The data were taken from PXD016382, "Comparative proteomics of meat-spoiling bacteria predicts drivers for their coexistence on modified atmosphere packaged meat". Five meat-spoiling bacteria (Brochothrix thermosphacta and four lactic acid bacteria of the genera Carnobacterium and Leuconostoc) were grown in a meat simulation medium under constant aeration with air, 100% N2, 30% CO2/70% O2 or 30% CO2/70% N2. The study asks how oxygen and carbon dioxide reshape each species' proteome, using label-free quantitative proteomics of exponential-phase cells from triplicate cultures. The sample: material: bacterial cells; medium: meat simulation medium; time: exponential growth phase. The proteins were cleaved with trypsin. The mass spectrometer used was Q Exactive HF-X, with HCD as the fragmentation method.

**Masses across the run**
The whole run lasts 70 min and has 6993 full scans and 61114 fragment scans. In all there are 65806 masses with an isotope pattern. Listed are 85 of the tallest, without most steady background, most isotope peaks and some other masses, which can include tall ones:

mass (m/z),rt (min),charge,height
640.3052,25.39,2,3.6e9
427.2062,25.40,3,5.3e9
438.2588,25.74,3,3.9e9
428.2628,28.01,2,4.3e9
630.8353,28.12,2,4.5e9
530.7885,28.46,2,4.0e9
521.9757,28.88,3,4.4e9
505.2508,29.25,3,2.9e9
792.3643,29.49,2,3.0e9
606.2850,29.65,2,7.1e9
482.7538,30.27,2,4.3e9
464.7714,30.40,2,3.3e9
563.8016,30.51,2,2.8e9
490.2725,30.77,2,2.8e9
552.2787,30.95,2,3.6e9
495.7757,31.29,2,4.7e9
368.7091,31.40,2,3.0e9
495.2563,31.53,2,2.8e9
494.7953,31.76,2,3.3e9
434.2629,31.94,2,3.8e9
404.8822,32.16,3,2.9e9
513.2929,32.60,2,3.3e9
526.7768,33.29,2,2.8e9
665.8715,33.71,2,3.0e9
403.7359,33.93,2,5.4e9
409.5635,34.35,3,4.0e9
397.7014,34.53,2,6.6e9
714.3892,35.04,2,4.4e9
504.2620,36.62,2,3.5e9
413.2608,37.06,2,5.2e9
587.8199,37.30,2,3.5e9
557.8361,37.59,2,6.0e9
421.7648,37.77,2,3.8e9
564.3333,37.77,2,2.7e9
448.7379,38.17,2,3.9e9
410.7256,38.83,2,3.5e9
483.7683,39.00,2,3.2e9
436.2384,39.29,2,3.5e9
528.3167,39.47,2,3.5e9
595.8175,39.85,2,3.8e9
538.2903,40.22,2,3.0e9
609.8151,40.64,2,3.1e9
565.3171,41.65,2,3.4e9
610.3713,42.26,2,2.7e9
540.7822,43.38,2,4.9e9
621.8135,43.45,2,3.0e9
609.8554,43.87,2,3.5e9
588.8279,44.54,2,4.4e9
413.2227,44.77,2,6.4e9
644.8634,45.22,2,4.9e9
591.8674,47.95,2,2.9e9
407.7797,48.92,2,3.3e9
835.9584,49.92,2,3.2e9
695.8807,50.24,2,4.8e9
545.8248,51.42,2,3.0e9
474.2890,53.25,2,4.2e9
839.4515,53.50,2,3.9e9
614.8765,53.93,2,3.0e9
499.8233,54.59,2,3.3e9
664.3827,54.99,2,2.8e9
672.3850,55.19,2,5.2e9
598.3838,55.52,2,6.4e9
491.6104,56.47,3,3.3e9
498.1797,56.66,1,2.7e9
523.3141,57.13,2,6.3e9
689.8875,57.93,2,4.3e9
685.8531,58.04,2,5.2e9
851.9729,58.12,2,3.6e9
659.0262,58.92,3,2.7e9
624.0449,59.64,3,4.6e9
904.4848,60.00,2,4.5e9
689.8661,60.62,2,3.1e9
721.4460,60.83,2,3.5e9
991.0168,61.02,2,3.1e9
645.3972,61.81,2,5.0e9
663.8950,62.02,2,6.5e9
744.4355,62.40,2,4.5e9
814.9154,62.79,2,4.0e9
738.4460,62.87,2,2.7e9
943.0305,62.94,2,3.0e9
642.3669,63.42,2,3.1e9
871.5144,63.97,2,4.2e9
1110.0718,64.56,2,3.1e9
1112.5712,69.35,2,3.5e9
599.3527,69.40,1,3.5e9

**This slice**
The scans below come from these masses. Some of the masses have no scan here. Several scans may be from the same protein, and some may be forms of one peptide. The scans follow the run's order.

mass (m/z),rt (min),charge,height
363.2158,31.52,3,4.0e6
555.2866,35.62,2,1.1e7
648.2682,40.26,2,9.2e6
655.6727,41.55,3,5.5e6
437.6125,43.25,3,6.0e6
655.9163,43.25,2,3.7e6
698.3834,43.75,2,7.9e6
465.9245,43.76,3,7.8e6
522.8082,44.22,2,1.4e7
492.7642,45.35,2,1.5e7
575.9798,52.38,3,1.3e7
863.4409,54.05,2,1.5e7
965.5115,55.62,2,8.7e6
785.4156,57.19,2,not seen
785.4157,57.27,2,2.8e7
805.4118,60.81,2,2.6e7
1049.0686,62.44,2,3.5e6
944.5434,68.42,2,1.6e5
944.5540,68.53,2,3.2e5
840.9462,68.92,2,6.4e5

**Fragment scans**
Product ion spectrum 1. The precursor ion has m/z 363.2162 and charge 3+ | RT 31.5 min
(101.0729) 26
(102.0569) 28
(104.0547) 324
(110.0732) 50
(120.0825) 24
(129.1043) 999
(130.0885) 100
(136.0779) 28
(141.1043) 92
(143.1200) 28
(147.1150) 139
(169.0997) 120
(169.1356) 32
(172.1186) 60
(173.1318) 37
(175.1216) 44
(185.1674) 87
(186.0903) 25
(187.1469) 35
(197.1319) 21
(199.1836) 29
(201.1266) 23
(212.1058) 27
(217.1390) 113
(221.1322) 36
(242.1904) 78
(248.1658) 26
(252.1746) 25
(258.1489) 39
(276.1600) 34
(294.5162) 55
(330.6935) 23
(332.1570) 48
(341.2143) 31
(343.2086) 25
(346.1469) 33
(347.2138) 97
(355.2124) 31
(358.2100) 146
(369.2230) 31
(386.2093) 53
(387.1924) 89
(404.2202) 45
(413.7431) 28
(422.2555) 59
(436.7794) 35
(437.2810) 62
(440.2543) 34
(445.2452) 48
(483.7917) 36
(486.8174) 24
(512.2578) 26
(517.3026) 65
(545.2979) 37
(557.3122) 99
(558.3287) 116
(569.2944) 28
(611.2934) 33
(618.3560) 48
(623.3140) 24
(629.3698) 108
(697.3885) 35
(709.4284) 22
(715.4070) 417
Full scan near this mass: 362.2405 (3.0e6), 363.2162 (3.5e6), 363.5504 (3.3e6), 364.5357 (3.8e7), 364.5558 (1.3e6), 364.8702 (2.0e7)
Peak identities: y1 +K = 147.1150, y2 +E = 276.1600, y3 +Q = 404.2202, y4 +L = 517.3026, y5 +T = 618.3560, y6 +P = 715.4070, y6^2 = 358.2100, y7^2 +K = 422.2555, y1-H2O = 129.1043, y1-NH3 = 130.0885, y2-H2O = 258.1489, y3-H2O = 386.2093, y3-NH3 = 387.1924, y6-H2O = 697.3885, y7-NH3^2 = 413.7431, a2 = 217.1390, int PTLQ = 440.2543, immonium Q = 101.0729, immonium E = 102.0569, immonium M = 104.0547
Assignment: MLKPTLQEK
Assignment confidence: 0.99
Source protein: Acetyltransferase (CKN69_05480, A0A5F0MMX7)

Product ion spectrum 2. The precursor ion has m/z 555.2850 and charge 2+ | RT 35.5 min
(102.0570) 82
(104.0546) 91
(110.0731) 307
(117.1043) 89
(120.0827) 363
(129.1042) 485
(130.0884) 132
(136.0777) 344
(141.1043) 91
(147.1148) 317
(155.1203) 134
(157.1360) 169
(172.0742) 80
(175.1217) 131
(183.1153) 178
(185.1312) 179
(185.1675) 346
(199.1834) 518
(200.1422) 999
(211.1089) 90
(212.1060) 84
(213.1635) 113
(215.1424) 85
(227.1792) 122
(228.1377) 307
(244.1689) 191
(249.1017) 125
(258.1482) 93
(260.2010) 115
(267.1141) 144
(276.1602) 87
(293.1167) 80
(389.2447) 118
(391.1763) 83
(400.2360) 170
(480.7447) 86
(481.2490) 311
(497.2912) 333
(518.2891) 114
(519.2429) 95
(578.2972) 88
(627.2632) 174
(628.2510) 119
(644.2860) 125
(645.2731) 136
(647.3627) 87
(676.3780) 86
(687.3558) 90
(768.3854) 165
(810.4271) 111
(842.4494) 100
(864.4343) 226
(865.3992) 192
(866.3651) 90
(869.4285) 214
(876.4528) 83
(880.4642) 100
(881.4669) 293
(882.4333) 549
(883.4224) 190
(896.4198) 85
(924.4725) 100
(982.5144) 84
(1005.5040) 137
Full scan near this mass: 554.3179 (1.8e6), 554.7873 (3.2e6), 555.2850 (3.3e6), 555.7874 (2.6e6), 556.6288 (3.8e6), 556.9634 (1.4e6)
Peak identities: y1 +K = 147.1148, y2 +E = 276.1602, y3 +L = 389.2447, y4 +E = 518.2891, y6 +SY = 768.3854, y7 +N = 882.4333, b2 +NI = 228.1377, y1-H2O = 129.1042, y1-NH3 = 130.0884, y2-H2O = 258.1482, y7-NH3 = 865.3992, b2-NH3 = 211.1089, a2 = 200.1422, immonium E = 102.0570, immonium Y = 136.0777
Assignment: NINSYELEK
Assignment confidence: 0.99
Source protein: Heat-inducible transcription repressor HrcA (hrcA, A0A5F0N0W3)

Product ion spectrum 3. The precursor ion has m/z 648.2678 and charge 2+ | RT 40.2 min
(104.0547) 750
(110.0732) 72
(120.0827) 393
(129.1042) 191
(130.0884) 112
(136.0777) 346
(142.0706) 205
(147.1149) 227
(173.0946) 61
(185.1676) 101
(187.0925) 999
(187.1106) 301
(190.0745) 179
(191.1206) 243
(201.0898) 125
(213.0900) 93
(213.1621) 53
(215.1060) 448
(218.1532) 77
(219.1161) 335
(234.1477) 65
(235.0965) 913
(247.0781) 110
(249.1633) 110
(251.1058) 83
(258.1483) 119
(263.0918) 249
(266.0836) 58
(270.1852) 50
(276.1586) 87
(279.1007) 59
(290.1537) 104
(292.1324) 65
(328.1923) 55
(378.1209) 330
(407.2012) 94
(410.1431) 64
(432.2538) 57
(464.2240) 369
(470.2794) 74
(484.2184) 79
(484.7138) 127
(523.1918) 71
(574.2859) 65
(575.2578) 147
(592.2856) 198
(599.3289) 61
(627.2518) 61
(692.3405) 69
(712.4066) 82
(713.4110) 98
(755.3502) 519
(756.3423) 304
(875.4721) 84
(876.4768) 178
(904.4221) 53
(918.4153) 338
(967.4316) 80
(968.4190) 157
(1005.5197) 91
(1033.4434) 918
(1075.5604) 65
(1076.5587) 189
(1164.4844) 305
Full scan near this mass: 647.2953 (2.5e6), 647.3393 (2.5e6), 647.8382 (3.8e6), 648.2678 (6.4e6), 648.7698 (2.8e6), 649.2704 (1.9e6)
Peak identities: y1 +K = 147.1149, y2 +E = 276.1586, y3 +M = 407.2012, y4 +G = 464.2240, y5 +Q = 592.2856, y6 +Y = 755.3502, y7 +Y = 918.4153, y8 +D = 1033.4434, y9 +M = 1164.4844, b2 +MM = 263.0918, b3 +D = 378.1209, y1-H2O = 129.1042, y1-NH3 = 130.0884, y2-H2O = 258.1483, y5-NH3 = 575.2578, a2 = 235.0965, int MD = 247.0781, int DY-CO = 251.1058, int DY = 279.1007, int YQ = 292.1324, int MDY = 410.1431, immonium M = 104.0547, immonium Y = 136.0777
Assignment: MMDYYQGMEK
Assignment confidence: 0.99
Source protein: Heat-inducible transcription repressor HrcA (hrcA, A0A5F0N0W3)
Probably co-isolated: FAAEYLESHVK (2+, m/z 647.34): b2 = 219.1161, b3 = 290.1537, y4 = 470.2794, y6 = 712.4066, y7 = 875.4721, y9 = 1075.5604

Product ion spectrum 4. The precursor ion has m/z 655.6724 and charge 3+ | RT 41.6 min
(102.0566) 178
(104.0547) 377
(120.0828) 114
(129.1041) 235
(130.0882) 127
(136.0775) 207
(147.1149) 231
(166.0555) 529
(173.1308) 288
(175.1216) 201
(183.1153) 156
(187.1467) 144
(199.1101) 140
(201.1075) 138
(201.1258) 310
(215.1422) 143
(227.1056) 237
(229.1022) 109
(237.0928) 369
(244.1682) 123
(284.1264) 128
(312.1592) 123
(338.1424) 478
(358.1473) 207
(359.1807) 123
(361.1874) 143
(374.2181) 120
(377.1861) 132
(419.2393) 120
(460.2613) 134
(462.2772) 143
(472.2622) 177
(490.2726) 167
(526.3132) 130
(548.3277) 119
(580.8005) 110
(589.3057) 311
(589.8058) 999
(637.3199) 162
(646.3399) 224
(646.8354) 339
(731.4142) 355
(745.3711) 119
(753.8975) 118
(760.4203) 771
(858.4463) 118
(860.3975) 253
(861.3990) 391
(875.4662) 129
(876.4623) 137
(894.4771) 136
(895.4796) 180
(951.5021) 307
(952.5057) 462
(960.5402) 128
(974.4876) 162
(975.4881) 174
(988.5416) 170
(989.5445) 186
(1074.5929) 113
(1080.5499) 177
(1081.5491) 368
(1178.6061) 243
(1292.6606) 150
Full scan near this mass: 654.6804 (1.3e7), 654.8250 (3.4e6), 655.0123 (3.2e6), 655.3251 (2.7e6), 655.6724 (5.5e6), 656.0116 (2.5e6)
Peak identities: y1 +K = 147.1149, y6 = 760.4203, y8 +SI = 960.5402, y9 +N = 1074.5929, y11 +SM = 1292.6606, y11^2 = 646.8354, y13^2 +TL = 753.8975, b2 +LS = 201.1258, y1-H2O = 129.1041, y1-NH3 = 130.0882, y5-NH3 = 646.3399, y8-NH3^2 = 472.2622, b2-H2O = 183.1153, b3-H2O = 312.1592, a2 = 173.1308, immonium E = 102.0566, immonium M = 104.0547
Assignment: LSEETLSMNSIPHHIEK
Assignment confidence: 0.90
Source protein: Uncharacterized protein (CKN69_08055, A0A2R8A038)

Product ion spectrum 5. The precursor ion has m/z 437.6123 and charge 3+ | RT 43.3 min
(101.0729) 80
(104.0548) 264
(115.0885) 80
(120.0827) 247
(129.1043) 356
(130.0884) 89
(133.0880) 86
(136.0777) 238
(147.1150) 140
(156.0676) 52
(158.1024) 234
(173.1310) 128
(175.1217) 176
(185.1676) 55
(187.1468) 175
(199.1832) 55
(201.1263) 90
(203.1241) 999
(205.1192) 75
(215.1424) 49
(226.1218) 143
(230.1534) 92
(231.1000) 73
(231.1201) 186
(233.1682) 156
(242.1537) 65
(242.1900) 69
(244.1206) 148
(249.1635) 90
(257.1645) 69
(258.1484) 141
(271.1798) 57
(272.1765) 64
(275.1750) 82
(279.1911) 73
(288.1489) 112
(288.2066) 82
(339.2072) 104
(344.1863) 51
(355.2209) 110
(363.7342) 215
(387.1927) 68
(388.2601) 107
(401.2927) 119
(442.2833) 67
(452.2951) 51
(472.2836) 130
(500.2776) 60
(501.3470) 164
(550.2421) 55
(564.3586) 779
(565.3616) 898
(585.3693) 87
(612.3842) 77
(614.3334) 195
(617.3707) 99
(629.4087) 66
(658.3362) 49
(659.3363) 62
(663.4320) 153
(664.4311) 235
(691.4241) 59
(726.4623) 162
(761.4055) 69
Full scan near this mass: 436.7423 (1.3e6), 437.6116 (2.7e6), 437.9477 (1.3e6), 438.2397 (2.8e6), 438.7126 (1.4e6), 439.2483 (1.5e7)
Peak identities: y1 +K = 147.1150, y2 +Q = 275.1750, y3 +I = 388.2601, y4 +L = 501.3470, y5 +Q = 629.4087, y6 +P = 726.4623, y6^2 = 363.7342, b2 +LK = 242.1900, b4 +TE = 472.2836, b5 +I = 585.3693, y1-H2O = 129.1043, y1-NH3 = 130.0884, y2-H2O = 257.1645, y2-NH3 = 258.1484, y5-NH3 = 612.3842, y6-NH3^2 = 355.2209, immonium Q = 101.0729
Assignment: LKTEIPQLIQK
Assignment confidence: 0.99
Source protein: Heat-inducible transcription repressor HrcA (hrcA, A0A5F0N0W3)

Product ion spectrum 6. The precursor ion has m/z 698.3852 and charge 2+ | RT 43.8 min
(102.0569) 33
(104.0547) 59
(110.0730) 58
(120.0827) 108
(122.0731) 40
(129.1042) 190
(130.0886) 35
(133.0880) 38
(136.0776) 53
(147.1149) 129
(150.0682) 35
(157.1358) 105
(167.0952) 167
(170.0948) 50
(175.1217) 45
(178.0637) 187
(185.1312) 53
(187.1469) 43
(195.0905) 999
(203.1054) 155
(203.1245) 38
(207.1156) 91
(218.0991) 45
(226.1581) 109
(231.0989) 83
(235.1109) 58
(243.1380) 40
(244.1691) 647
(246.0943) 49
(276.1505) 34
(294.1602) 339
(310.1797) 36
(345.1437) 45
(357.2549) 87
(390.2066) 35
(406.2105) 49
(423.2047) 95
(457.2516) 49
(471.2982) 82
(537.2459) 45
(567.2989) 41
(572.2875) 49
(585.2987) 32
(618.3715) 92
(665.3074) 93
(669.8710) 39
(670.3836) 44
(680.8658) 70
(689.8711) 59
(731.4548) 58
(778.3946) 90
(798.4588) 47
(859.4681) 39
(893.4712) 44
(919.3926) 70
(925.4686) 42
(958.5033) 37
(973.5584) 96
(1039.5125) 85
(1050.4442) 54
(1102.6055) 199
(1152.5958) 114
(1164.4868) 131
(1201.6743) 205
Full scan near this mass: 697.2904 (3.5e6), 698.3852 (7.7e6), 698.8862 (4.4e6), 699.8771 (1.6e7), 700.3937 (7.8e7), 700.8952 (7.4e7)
Peak identities: y1 +K = 147.1149, y2 +P = 244.1691, y3 +L = 357.2549, y4 +N = 471.2982, y5 +F = 618.3715, y6 +I = 731.4548, y8 +NQ = 973.5584, y9 +E = 1102.6055, y10 +V = 1201.6743, y11^2 +H = 669.8710, b2 +GH = 195.0905, b3 +V = 294.1602, b4 +E = 423.2047, b5 +N = 537.2459, b6 +Q = 665.3074, b7 +I = 778.3946, b8 +F = 925.4686, b9 +N = 1039.5125, b10 +L = 1152.5958, y1-H2O = 129.1042, y1-NH3 = 130.0886, y2-H2O = 226.1581, b3-H2O = 276.1505, a2 = 167.0952, prec-NH3^2 = 689.8711, immonium E = 102.0569, immonium H = 110.0730, immonium F = 120.0827
Assignment: GHVENQIFNLPK
Assignment confidence: 0.99
Source protein: Heat-inducible transcription repressor HrcA (hrcA, A0A5F0N0W3)

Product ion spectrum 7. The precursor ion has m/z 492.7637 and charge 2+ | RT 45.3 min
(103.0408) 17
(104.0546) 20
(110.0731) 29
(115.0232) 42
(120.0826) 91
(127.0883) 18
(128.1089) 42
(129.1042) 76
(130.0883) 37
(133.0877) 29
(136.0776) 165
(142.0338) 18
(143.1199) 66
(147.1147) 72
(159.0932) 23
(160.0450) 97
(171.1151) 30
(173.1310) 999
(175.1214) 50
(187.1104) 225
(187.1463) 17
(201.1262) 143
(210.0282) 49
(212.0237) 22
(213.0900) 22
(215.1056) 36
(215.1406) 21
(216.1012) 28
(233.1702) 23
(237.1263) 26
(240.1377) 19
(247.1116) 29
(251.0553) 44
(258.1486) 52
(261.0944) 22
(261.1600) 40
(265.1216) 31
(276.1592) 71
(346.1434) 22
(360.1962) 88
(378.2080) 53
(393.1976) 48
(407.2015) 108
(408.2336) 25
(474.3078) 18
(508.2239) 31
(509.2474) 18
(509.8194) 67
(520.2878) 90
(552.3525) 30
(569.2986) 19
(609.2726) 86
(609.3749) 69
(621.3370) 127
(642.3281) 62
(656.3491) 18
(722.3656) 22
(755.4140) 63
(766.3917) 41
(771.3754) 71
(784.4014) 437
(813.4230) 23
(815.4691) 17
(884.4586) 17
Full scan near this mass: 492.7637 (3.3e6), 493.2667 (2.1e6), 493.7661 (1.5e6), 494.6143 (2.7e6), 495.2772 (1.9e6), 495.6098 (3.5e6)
Peak identities: y1 +K = 147.1147, y2 +E = 276.1592, y3 +M = 407.2015, y4 +L = 520.2878, y5 +T = 621.3370, y6 +Y = 784.4014, b2 +SI = 201.1262, y1-H2O = 129.1042, y1-NH3 = 130.0883, y2-H2O = 258.1486, y6-H2O = 766.3917, a2 = 173.1310, int TL-CO = 187.1463, int TL = 215.1406, int YT-CO = 237.1263, int YT-H2O = 247.1116, int ME = 261.0944, int YT = 265.1216, int IYT-H2O = 360.1962, int IYT = 378.2080, int YTLM = 509.2474, immonium M = 104.0546, immonium Y = 136.0776
Assignment: SIYTLMEK
Assignment confidence: 0.99
Source protein: Heat-inducible transcription repressor HrcA (hrcA, A0A5F0N0W3)
Probably co-isolated: GADRIELITDSMR (3+, m/z 492.93): y1 = 175.1214, y3 = 393.1976, y4 = 508.2239, y5 = 609.2726, b6 = 642.3281, b7 = 755.4140

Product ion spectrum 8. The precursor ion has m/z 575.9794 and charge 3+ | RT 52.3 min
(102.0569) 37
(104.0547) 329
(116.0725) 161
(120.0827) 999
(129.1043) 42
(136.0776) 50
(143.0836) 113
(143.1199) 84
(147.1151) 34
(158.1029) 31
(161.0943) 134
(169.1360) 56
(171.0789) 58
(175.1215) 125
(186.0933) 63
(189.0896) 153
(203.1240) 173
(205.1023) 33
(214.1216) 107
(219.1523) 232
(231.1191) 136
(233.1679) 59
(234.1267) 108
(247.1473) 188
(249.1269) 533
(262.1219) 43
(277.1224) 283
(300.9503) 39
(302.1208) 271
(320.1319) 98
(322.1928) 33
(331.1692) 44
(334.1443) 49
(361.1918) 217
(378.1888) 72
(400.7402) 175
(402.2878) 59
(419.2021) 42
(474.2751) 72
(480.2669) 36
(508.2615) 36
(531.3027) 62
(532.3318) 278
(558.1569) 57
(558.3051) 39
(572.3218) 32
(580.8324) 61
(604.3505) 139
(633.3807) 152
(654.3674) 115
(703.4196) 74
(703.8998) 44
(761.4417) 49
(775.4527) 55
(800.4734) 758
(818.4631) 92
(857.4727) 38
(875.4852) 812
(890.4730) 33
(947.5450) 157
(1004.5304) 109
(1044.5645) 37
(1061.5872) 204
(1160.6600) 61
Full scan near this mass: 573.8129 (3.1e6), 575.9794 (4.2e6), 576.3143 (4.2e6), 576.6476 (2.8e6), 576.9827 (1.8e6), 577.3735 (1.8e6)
Peak identities: y1 +R = 175.1215, y3 +VK = 402.2878, y5 +SD = 604.3505, y6 +V = 703.4196, y7 +P = 800.4734, y7^2 = 400.7402, y8 +F = 947.5450, y8^2 = 474.2751, y9 +N = 1061.5872, y9^2 = 531.3027, y10 +V = 1160.6600, y10^2 = 580.8324, y11^2 +F = 654.3674, y12^2 +V = 703.8998, b2 +ST = 189.0896, b3 +M = 320.1319, b4 +V = 419.2021, y9-NH3 = 1044.5645, y10-NH3^2 = 572.3218, b2-H2O = 171.0789, b3-H2O = 302.1208, a2 = 161.0943, int MV-CO = 203.1240, int VN = 214.1216, int VF-CO = 219.1523, int MV = 231.1191, int NF-CO = 234.1267, int VF = 247.1473, int NF = 262.1219, int FVN = 361.1918, int MVF = 378.1888, int FVNF = 508.2615, immonium M = 104.0547, immonium F = 120.0827
Assignment: STMVFVNFPVSDVKR
Assignment confidence: 0.99
Source protein: Glyoxalase (CKN69_08655, A0A7Z8CY26)

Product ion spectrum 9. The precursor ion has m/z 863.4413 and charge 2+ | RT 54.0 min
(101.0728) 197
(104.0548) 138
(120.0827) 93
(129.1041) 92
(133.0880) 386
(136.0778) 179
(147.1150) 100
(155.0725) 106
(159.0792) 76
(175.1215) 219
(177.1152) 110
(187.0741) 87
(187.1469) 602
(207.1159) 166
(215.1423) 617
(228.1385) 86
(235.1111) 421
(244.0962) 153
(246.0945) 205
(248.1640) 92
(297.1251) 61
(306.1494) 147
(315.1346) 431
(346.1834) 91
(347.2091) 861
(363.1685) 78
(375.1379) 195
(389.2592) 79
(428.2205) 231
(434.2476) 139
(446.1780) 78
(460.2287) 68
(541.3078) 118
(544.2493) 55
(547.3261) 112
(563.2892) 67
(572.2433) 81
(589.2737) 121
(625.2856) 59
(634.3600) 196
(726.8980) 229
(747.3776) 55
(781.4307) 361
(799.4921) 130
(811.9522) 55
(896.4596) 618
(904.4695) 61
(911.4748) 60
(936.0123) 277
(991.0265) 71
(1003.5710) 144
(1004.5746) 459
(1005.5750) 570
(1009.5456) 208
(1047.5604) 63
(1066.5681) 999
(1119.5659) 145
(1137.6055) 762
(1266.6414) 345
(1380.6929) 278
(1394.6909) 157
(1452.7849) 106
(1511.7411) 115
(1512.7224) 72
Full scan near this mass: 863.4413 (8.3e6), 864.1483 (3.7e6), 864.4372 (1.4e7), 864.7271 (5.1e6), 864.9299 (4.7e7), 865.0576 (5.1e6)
Peak identities: y1 +R = 175.1215, y3 +TI = 389.2592, y5 +SA = 547.3261, y6 +S = 634.3600, y7 +F = 781.4307, y8 +D = 896.4596, y9 +L = 1009.5456, y10 +G = 1066.5681, y11 +A = 1137.6055, y12 +E = 1266.6414, y13 +N = 1380.6929, y14 +M = 1511.7411, b2 +TL = 215.1423, b3 +M = 346.1834, b4 +N = 460.2287, b5 +E = 589.2737, b5-NH3 = 572.2433, a2 = 187.1469, int SA = 159.0792, int NE = 244.0962, int MN = 246.0945, int NEA-H2O = 297.1251, int NEA = 315.1346, int MNE = 375.1379, int MNEA = 446.1780, immonium M = 104.0548, immonium F = 120.0827
Assignment: TLMNEAGLDFSSATIR
Assignment confidence: 0.99
Source protein: Heat-inducible transcription repressor HrcA (hrcA, A0A5F0N0W3)
Probably co-isolated: YAVGAFNTNNLEWTK (2+, m/z 864.43): y1 = 147.1150, b2 = 235.1111, y2 = 248.1640, y3 = 434.2476, y4 = 563.2892, y7 = 904.4695, y9 = 1119.5659, y12 = 1394.6909

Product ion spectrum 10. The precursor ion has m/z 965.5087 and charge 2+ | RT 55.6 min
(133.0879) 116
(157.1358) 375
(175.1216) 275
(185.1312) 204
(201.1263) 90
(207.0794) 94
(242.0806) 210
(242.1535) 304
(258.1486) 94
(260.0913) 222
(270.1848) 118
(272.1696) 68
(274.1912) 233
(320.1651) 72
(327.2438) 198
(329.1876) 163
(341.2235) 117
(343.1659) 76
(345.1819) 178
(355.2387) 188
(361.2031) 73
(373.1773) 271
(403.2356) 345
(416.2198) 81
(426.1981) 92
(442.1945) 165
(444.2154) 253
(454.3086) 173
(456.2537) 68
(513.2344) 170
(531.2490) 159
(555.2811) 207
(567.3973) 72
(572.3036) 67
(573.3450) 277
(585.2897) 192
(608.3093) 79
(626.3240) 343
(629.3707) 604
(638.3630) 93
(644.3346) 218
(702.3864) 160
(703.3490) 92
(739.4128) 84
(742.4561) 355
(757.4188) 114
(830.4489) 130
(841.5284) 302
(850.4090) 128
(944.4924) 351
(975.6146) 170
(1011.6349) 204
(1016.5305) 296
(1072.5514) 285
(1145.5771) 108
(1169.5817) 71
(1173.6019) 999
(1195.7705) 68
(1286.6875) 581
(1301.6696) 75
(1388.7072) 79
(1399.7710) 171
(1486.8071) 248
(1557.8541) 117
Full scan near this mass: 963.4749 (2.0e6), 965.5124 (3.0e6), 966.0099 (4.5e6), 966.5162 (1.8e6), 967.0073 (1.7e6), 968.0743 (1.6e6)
Peak identities: y1 +R = 175.1216, y2 +V = 274.1912, y3 +E = 403.2356, y5 +GI = 573.3450, y6 +E = 702.3864, y7 +Q = 830.4489, y8 +N = 944.4924, y9 +Q = 1072.5514, y10 +T = 1173.6019, y11 +I = 1286.6875, y12 +L = 1399.7710, y13 +S = 1486.8071, y14 +A = 1557.8541, b3 +DSG = 260.0913, b4 +L = 373.1773, b5 +A = 444.2154, b6 +S = 531.2490, b7 +L = 644.3346, b8 +I = 757.4188, b3-H2O = 242.0806, b6-H2O = 513.2344, b7-H2O = 626.3240, b8-H2O = 739.4128, a4 = 345.1819, a5 = 416.2198, int LA-CO = 157.1358, int LA = 185.1312, int SL = 201.1263, int GLA = 242.1535, int SGL = 258.1486, int SGLA = 329.1876
Assignment: DSGLASLITQNQEGIEVR
Assignment confidence: 0.99
Source protein: Heat-inducible transcription repressor HrcA (hrcA, A0A5F0N0W3)

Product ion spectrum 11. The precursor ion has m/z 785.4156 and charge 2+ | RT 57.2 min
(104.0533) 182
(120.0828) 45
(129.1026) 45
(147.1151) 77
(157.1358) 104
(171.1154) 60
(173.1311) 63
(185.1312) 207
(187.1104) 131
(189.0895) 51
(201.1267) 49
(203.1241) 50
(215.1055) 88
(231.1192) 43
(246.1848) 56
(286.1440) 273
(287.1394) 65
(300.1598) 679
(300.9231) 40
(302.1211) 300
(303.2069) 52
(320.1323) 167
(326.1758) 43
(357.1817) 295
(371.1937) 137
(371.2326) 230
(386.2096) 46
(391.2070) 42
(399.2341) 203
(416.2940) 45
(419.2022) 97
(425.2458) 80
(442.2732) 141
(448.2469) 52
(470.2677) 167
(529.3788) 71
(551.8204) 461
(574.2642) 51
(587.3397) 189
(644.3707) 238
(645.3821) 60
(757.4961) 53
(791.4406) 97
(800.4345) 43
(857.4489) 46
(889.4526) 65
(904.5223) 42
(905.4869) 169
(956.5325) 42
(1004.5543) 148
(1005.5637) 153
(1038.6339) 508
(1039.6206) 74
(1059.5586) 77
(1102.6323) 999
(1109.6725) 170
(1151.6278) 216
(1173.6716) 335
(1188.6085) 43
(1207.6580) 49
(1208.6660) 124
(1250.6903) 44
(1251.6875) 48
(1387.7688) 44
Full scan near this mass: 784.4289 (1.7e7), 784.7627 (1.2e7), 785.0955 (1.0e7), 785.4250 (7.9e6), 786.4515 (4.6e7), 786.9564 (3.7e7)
Against scan 8, the neutral mass is about 156.10 Da lighter. The peaks in common include scan 8's b2, b3 and b4. Shifted by that mass: scan 8's y3 to 246.1848 (y2 here), y5 to 448.2469 (y4 here), y7 to 644.3707 (y6 here), y8 to 791.4406 (y7 here), y9 to 905.4869 (y8 here).
Peak identities: y1 +K = 147.1151, y2 +V = 246.1848, y4 +SD = 448.2469, y6 +PV = 644.3707, y7 +F = 791.4406, y8 +N = 905.4869, y9 +V = 1004.5543, y10 +F = 1151.6278, y11 +V = 1250.6903, b2 +ST = 189.0895, b3 +M = 320.1323, b4 +V = 419.2022, y1-H2O = 129.1026, b3-H2O = 302.1211, a4 = 391.2070, immonium M = 104.0533, immonium F = 120.0828, y9+i = 1005.5637, y11+i = 1251.6875
Assignment: STMVFVNFPVSDVK
Assignment confidence: 0.99
Source protein: Glyoxalase (CKN69_08655, A0A7Z8CY26)

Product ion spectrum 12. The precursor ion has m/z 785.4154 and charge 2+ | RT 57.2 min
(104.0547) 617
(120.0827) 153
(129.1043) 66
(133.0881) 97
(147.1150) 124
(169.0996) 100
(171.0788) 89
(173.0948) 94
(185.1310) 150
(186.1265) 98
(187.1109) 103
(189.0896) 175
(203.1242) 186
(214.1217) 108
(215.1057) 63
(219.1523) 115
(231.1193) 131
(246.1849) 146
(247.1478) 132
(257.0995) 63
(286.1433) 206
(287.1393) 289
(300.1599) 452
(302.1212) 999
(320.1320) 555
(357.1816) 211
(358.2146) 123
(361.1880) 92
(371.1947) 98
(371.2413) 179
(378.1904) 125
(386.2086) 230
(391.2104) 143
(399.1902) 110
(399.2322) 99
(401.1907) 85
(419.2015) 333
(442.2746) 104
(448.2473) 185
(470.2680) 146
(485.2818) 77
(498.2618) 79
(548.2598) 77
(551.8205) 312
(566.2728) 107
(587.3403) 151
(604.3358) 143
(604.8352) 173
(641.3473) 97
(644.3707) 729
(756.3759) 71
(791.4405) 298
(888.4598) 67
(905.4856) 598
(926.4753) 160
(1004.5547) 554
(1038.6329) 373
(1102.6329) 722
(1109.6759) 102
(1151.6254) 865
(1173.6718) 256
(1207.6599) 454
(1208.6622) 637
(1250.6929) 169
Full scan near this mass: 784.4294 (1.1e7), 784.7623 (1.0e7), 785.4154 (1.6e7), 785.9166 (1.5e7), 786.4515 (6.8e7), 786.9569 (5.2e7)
Same precursor as scan 11 and at about the same time. Shared peaks include that scan's y2, y4, y6, y7, y8, y9, y10 and y11.
Peak identities: y1 +K = 147.1150, y2 +V = 246.1849, y4 +SD = 448.2473, y6 +PV = 644.3707, y7 +F = 791.4405, y8 +N = 905.4856, y9 +V = 1004.5547, y10 +F = 1151.6254, y11 +V = 1250.6929, b2 +ST = 189.0896, b3 +M = 320.1320, b4 +V = 419.2015, b5 +F = 566.2728, y1-H2O = 129.1043, y8-NH3 = 888.4598, b2-H2O = 171.0788, b3-H2O = 302.1212, b4-H2O = 401.1907, b5-H2O = 548.2598, int VS-H2O = 169.0996, int VN-CO = 186.1265, int VS = 187.1109, int MV-CO = 203.1242, int VN = 214.1217, int DV = 215.1057, int VF-CO = 219.1523, int MV = 231.1193, int VF = 247.1478, int MVF = 378.1904, int PVSD = 399.1902, int PVSDV = 498.2618, immonium M = 104.0547, immonium F = 120.0827
Assignment: STMVFVNFPVSDVK
Assignment confidence: 0.99
Source protein: Glyoxalase (CKN69_08655, A0A7Z8CY26)

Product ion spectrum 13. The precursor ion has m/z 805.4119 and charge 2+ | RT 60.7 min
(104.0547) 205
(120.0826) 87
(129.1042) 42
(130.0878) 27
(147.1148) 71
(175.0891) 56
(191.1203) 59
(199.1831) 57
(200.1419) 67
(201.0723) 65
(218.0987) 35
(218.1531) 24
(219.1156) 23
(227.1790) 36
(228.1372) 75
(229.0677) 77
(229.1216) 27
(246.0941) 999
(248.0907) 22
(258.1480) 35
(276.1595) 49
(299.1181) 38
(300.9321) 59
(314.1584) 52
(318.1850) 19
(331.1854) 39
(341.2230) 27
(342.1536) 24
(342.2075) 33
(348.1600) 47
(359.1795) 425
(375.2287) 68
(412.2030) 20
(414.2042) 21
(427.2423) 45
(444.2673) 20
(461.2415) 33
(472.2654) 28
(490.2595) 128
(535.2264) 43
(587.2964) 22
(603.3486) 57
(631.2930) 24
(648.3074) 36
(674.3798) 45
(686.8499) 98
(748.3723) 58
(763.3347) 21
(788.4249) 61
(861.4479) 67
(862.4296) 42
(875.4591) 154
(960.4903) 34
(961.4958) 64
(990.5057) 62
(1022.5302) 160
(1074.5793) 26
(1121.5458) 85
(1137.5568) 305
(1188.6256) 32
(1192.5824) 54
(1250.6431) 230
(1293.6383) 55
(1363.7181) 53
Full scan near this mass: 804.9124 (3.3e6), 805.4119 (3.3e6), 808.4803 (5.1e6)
Peak identities: y1 +K = 147.1148, y2 +E = 276.1595, y3 +V = 375.2287, y4 +D = 490.2595, y5 +L = 603.3486, y6 +A = 674.3798, y7 +N = 788.4249, y8 +S = 875.4591, y9 +F = 1022.5302, y10 +D = 1137.5568, y11 +L = 1250.6431, y12 +I = 1363.7181, b2 +MN = 246.0941, b3 +I = 359.1795, b4 +L = 472.2654, b5 +D = 587.2964, y1-H2O = 129.1042, y1-NH3 = 130.0878, y2-H2O = 258.1480, b2-NH3 = 229.0677, b3-NH3 = 342.1536, a2 = 218.0987, a3 = 331.1854, a4 = 444.2673, int IL-CO = 199.1831, int NI-CO = 200.1419, int IL = 227.1790, int NI = 228.1372, int LD = 229.1216, int NIL = 341.2230, int ILD = 342.2075, int NALD = 414.2042, immonium M = 104.0547, immonium F = 120.0826
Assignment: MNILDFSNALDVEK selected as M+1
Assignment confidence: 0.99
Source protein: Heat-inducible transcription repressor HrcA (hrcA, A0A5F0N0W3)

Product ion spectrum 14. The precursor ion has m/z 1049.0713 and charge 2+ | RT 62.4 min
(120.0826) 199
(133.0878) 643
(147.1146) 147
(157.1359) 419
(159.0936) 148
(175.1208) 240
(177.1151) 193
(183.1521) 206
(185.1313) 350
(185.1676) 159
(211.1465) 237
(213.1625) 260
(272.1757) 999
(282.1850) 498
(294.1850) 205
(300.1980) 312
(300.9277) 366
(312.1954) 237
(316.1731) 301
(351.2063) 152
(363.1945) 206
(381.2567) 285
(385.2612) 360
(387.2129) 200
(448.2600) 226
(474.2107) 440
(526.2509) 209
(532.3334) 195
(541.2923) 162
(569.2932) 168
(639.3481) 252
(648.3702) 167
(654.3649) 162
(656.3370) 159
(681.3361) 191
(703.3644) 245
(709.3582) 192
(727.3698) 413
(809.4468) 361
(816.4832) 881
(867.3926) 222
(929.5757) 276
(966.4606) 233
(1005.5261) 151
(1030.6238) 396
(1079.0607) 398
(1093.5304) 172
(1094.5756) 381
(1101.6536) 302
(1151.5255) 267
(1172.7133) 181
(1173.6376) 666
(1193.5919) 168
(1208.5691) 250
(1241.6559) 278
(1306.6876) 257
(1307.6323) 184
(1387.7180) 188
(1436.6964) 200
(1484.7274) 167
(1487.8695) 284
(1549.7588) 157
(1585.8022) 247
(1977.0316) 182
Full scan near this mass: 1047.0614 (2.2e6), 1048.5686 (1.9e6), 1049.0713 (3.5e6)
Peak identities: y1 +K = 147.1146, y3 +SE = 363.1945, y4 +Y = 526.2509, y5 +L = 639.3481, y7 +GI = 809.4468, y10 +GEV = 1094.5756, y11 +F = 1241.6559, y13 +NE = 1484.7274, y14 +T = 1585.8022, b2 +VL = 213.1625, b3 +S = 300.1980, b3-H2O = 282.1850, b4-H2O = 381.2567, a2 = 185.1676, immonium F = 120.0826
Assignment: VLSVLTNEFGEVGILYSEK
Assignment confidence: 0.99
Source protein: Uncharacterized protein (CKN69_08055, A0A2R8A038)

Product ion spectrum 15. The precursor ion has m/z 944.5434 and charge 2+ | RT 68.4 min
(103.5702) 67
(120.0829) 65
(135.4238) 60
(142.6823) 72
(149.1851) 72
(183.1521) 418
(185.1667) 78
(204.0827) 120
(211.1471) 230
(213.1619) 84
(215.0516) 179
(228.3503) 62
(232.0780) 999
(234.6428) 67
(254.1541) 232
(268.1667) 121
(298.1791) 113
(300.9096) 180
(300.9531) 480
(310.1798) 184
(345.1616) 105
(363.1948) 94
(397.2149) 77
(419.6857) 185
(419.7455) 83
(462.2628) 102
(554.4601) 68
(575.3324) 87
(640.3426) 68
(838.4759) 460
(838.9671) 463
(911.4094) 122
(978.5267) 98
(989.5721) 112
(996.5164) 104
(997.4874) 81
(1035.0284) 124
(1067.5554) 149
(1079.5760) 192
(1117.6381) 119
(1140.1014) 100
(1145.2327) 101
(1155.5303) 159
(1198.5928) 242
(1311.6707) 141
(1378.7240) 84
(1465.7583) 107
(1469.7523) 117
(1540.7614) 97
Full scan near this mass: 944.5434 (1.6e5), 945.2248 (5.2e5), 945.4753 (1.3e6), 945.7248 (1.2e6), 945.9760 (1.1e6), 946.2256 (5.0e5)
Peak identities: y4 = 462.2628, y5 +L = 575.3324, y9 = 989.5721, y10 +Q = 1117.6381, y12 +NF = 1378.7240, y13 +S = 1465.7583, b2 +LV = 213.1619, a2 = 185.1667, immonium F = 120.0829
Assignment: LVPLSNFQVMAILVTDK
Assignment confidence: 0.90
Source protein: Heat-inducible transcription repressor HrcA (hrcA, A0A5F0N0W3)

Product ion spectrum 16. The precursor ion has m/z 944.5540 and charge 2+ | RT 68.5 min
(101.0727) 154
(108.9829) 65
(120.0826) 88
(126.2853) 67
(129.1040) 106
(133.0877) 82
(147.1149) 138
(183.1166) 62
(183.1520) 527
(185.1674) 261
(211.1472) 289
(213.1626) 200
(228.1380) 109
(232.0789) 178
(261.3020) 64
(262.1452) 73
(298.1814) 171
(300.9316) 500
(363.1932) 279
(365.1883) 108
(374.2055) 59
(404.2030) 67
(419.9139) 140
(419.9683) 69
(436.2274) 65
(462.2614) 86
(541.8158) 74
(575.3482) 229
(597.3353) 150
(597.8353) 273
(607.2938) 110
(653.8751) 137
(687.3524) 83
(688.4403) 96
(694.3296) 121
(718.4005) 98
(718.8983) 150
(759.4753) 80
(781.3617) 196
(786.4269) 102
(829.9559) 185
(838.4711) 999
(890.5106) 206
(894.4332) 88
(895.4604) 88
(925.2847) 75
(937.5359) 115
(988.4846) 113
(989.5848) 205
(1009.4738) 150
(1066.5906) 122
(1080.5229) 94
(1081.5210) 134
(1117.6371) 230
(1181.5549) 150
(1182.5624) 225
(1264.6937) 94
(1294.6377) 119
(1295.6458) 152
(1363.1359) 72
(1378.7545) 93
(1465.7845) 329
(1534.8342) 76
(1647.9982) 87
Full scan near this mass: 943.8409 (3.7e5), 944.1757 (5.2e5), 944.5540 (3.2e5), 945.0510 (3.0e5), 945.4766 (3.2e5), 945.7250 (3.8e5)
Same precursor as scan 15 and at about the same time. The peaks in common include that scan's b2, y4, y9, y10, y12 and y13.
Peak identities: y1 +K = 147.1149, y2 +D = 262.1452, y3 +T = 363.1932, y4 +V = 462.2614, y5 +L = 575.3482, y6 +I = 688.4403, y7 +A = 759.4753, y8 +M = 890.5106, y9 +V = 989.5848, y10 +Q = 1117.6371, y11 +F = 1264.6937, y12 +N = 1378.7545, y13 +S = 1465.7845, y15^2 +PL = 838.4711, b2 +LV = 213.1626, y1-H2O = 129.1040, y15-NH3^2 = 829.9559, a2 = 185.1674, int PLS = 298.1814, int PLSNFQ = 687.3524, immonium Q = 101.0727, immonium F = 120.0826
Assignment: LVPLSNFQVMAILVTDK
Assignment confidence: 0.90
Source protein: Heat-inducible transcription repressor HrcA (hrcA, A0A5F0N0W3)

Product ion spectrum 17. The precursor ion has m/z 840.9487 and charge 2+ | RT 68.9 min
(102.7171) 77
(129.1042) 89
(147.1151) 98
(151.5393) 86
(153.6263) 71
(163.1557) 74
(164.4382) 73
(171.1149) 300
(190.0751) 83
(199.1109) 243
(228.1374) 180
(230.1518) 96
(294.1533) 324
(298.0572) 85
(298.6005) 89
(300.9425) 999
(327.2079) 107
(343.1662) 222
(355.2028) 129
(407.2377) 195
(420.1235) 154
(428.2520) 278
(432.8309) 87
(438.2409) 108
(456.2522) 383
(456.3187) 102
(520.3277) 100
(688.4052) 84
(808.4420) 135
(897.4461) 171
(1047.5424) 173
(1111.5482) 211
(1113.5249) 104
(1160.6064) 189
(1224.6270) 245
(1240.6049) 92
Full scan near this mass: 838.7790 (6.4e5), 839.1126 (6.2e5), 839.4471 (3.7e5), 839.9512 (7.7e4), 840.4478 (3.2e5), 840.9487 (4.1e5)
Peak identities: y1 +K = 147.1151, y2 +M[Oxidation] = 294.1533, y3 +I = 407.2377, y4 +I = 520.3277, y7 +FDD = 897.4461, y9 +DV = 1111.5482, y10 +L = 1224.6270, b2 +TP = 199.1109, b4 +SG = 343.1662, b5 +I = 456.2522, y1-H2O = 129.1042, y2-CH4SO = 230.1518, b5-H2O = 438.2409, a2 = 171.1149, prec-CH4SO^2 = 808.4420, int PSGI = 355.2028
Assignment: TPSGILDVFDDIIM[Oxidation]K selected as M+1
Assignment confidence: 0.99
Source protein: Heat-inducible transcription repressor HrcA (hrcA, A0A5F0N0W3)

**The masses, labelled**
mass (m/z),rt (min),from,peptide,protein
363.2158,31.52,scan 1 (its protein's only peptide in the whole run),MLKPTLQEK,Acetyltransferase (A0A5F0MMX7) (rests on one peptide)
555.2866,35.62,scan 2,NINSYELEK,hrcA
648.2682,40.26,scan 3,MMDYYQGMEK,hrcA
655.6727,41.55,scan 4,LSEETLSMNSIPHHIEK,Uncharacterized protein (A0A2R8A038)
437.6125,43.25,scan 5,LKTEIPQLIQK,hrcA
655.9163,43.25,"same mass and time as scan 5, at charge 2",LKTEIPQLIQK,hrcA
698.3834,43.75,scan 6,GHVENQIFNLPK,hrcA
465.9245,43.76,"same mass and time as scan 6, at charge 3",GHVENQIFNLPK,hrcA
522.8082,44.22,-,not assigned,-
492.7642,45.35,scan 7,SIYTLMEK,hrcA
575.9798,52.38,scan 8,STMVFVNFPVSDVKR,Glyoxalase (A0A7Z8CY26)
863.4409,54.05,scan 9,TLMNEAGLDFSSATIR,hrcA
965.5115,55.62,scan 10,DSGLASLITQNQEGIEVR,hrcA
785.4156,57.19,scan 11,STMVFVNFPVSDVK,Glyoxalase (A0A7Z8CY26)
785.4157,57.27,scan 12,STMVFVNFPVSDVK,Glyoxalase (A0A7Z8CY26)
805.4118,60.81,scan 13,MNILDFSNALDVEK selected as M+1,hrcA
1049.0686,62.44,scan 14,VLSVLTNEFGEVGILYSEK,Uncharacterized protein (A0A2R8A038)
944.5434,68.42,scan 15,LVPLSNFQVMAILVTDK,hrcA
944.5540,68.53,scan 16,LVPLSNFQVMAILVTDK,hrcA
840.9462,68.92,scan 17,TPSGILDVFDDIIM[Oxidation]K selected as M+1,hrcA

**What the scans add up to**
- Scans 2, 3, 5, 6, 7, 9, 10, 13, 15, 16 and 17: 10 peptides of Heat-inducible transcription repressor HrcA (hrcA, A0A5F0N0W3). These scans cover residues 28-43, 139-176, 197-207, 211-225, 237-250, 253-278 and 336-345 of its 345 residues.
- Scans 4 and 14: 2 peptides of Uncharacterized protein (CKN69_08055, A0A2R8A038). These scans cover residues 17-35 and 47-63 of its 91 residues.
- Scans 8, 11 and 12: 2 peptides of Glyoxalase (CKN69_08655, A0A7Z8CY26). These scans cover residues 2-16 of its 132 residues.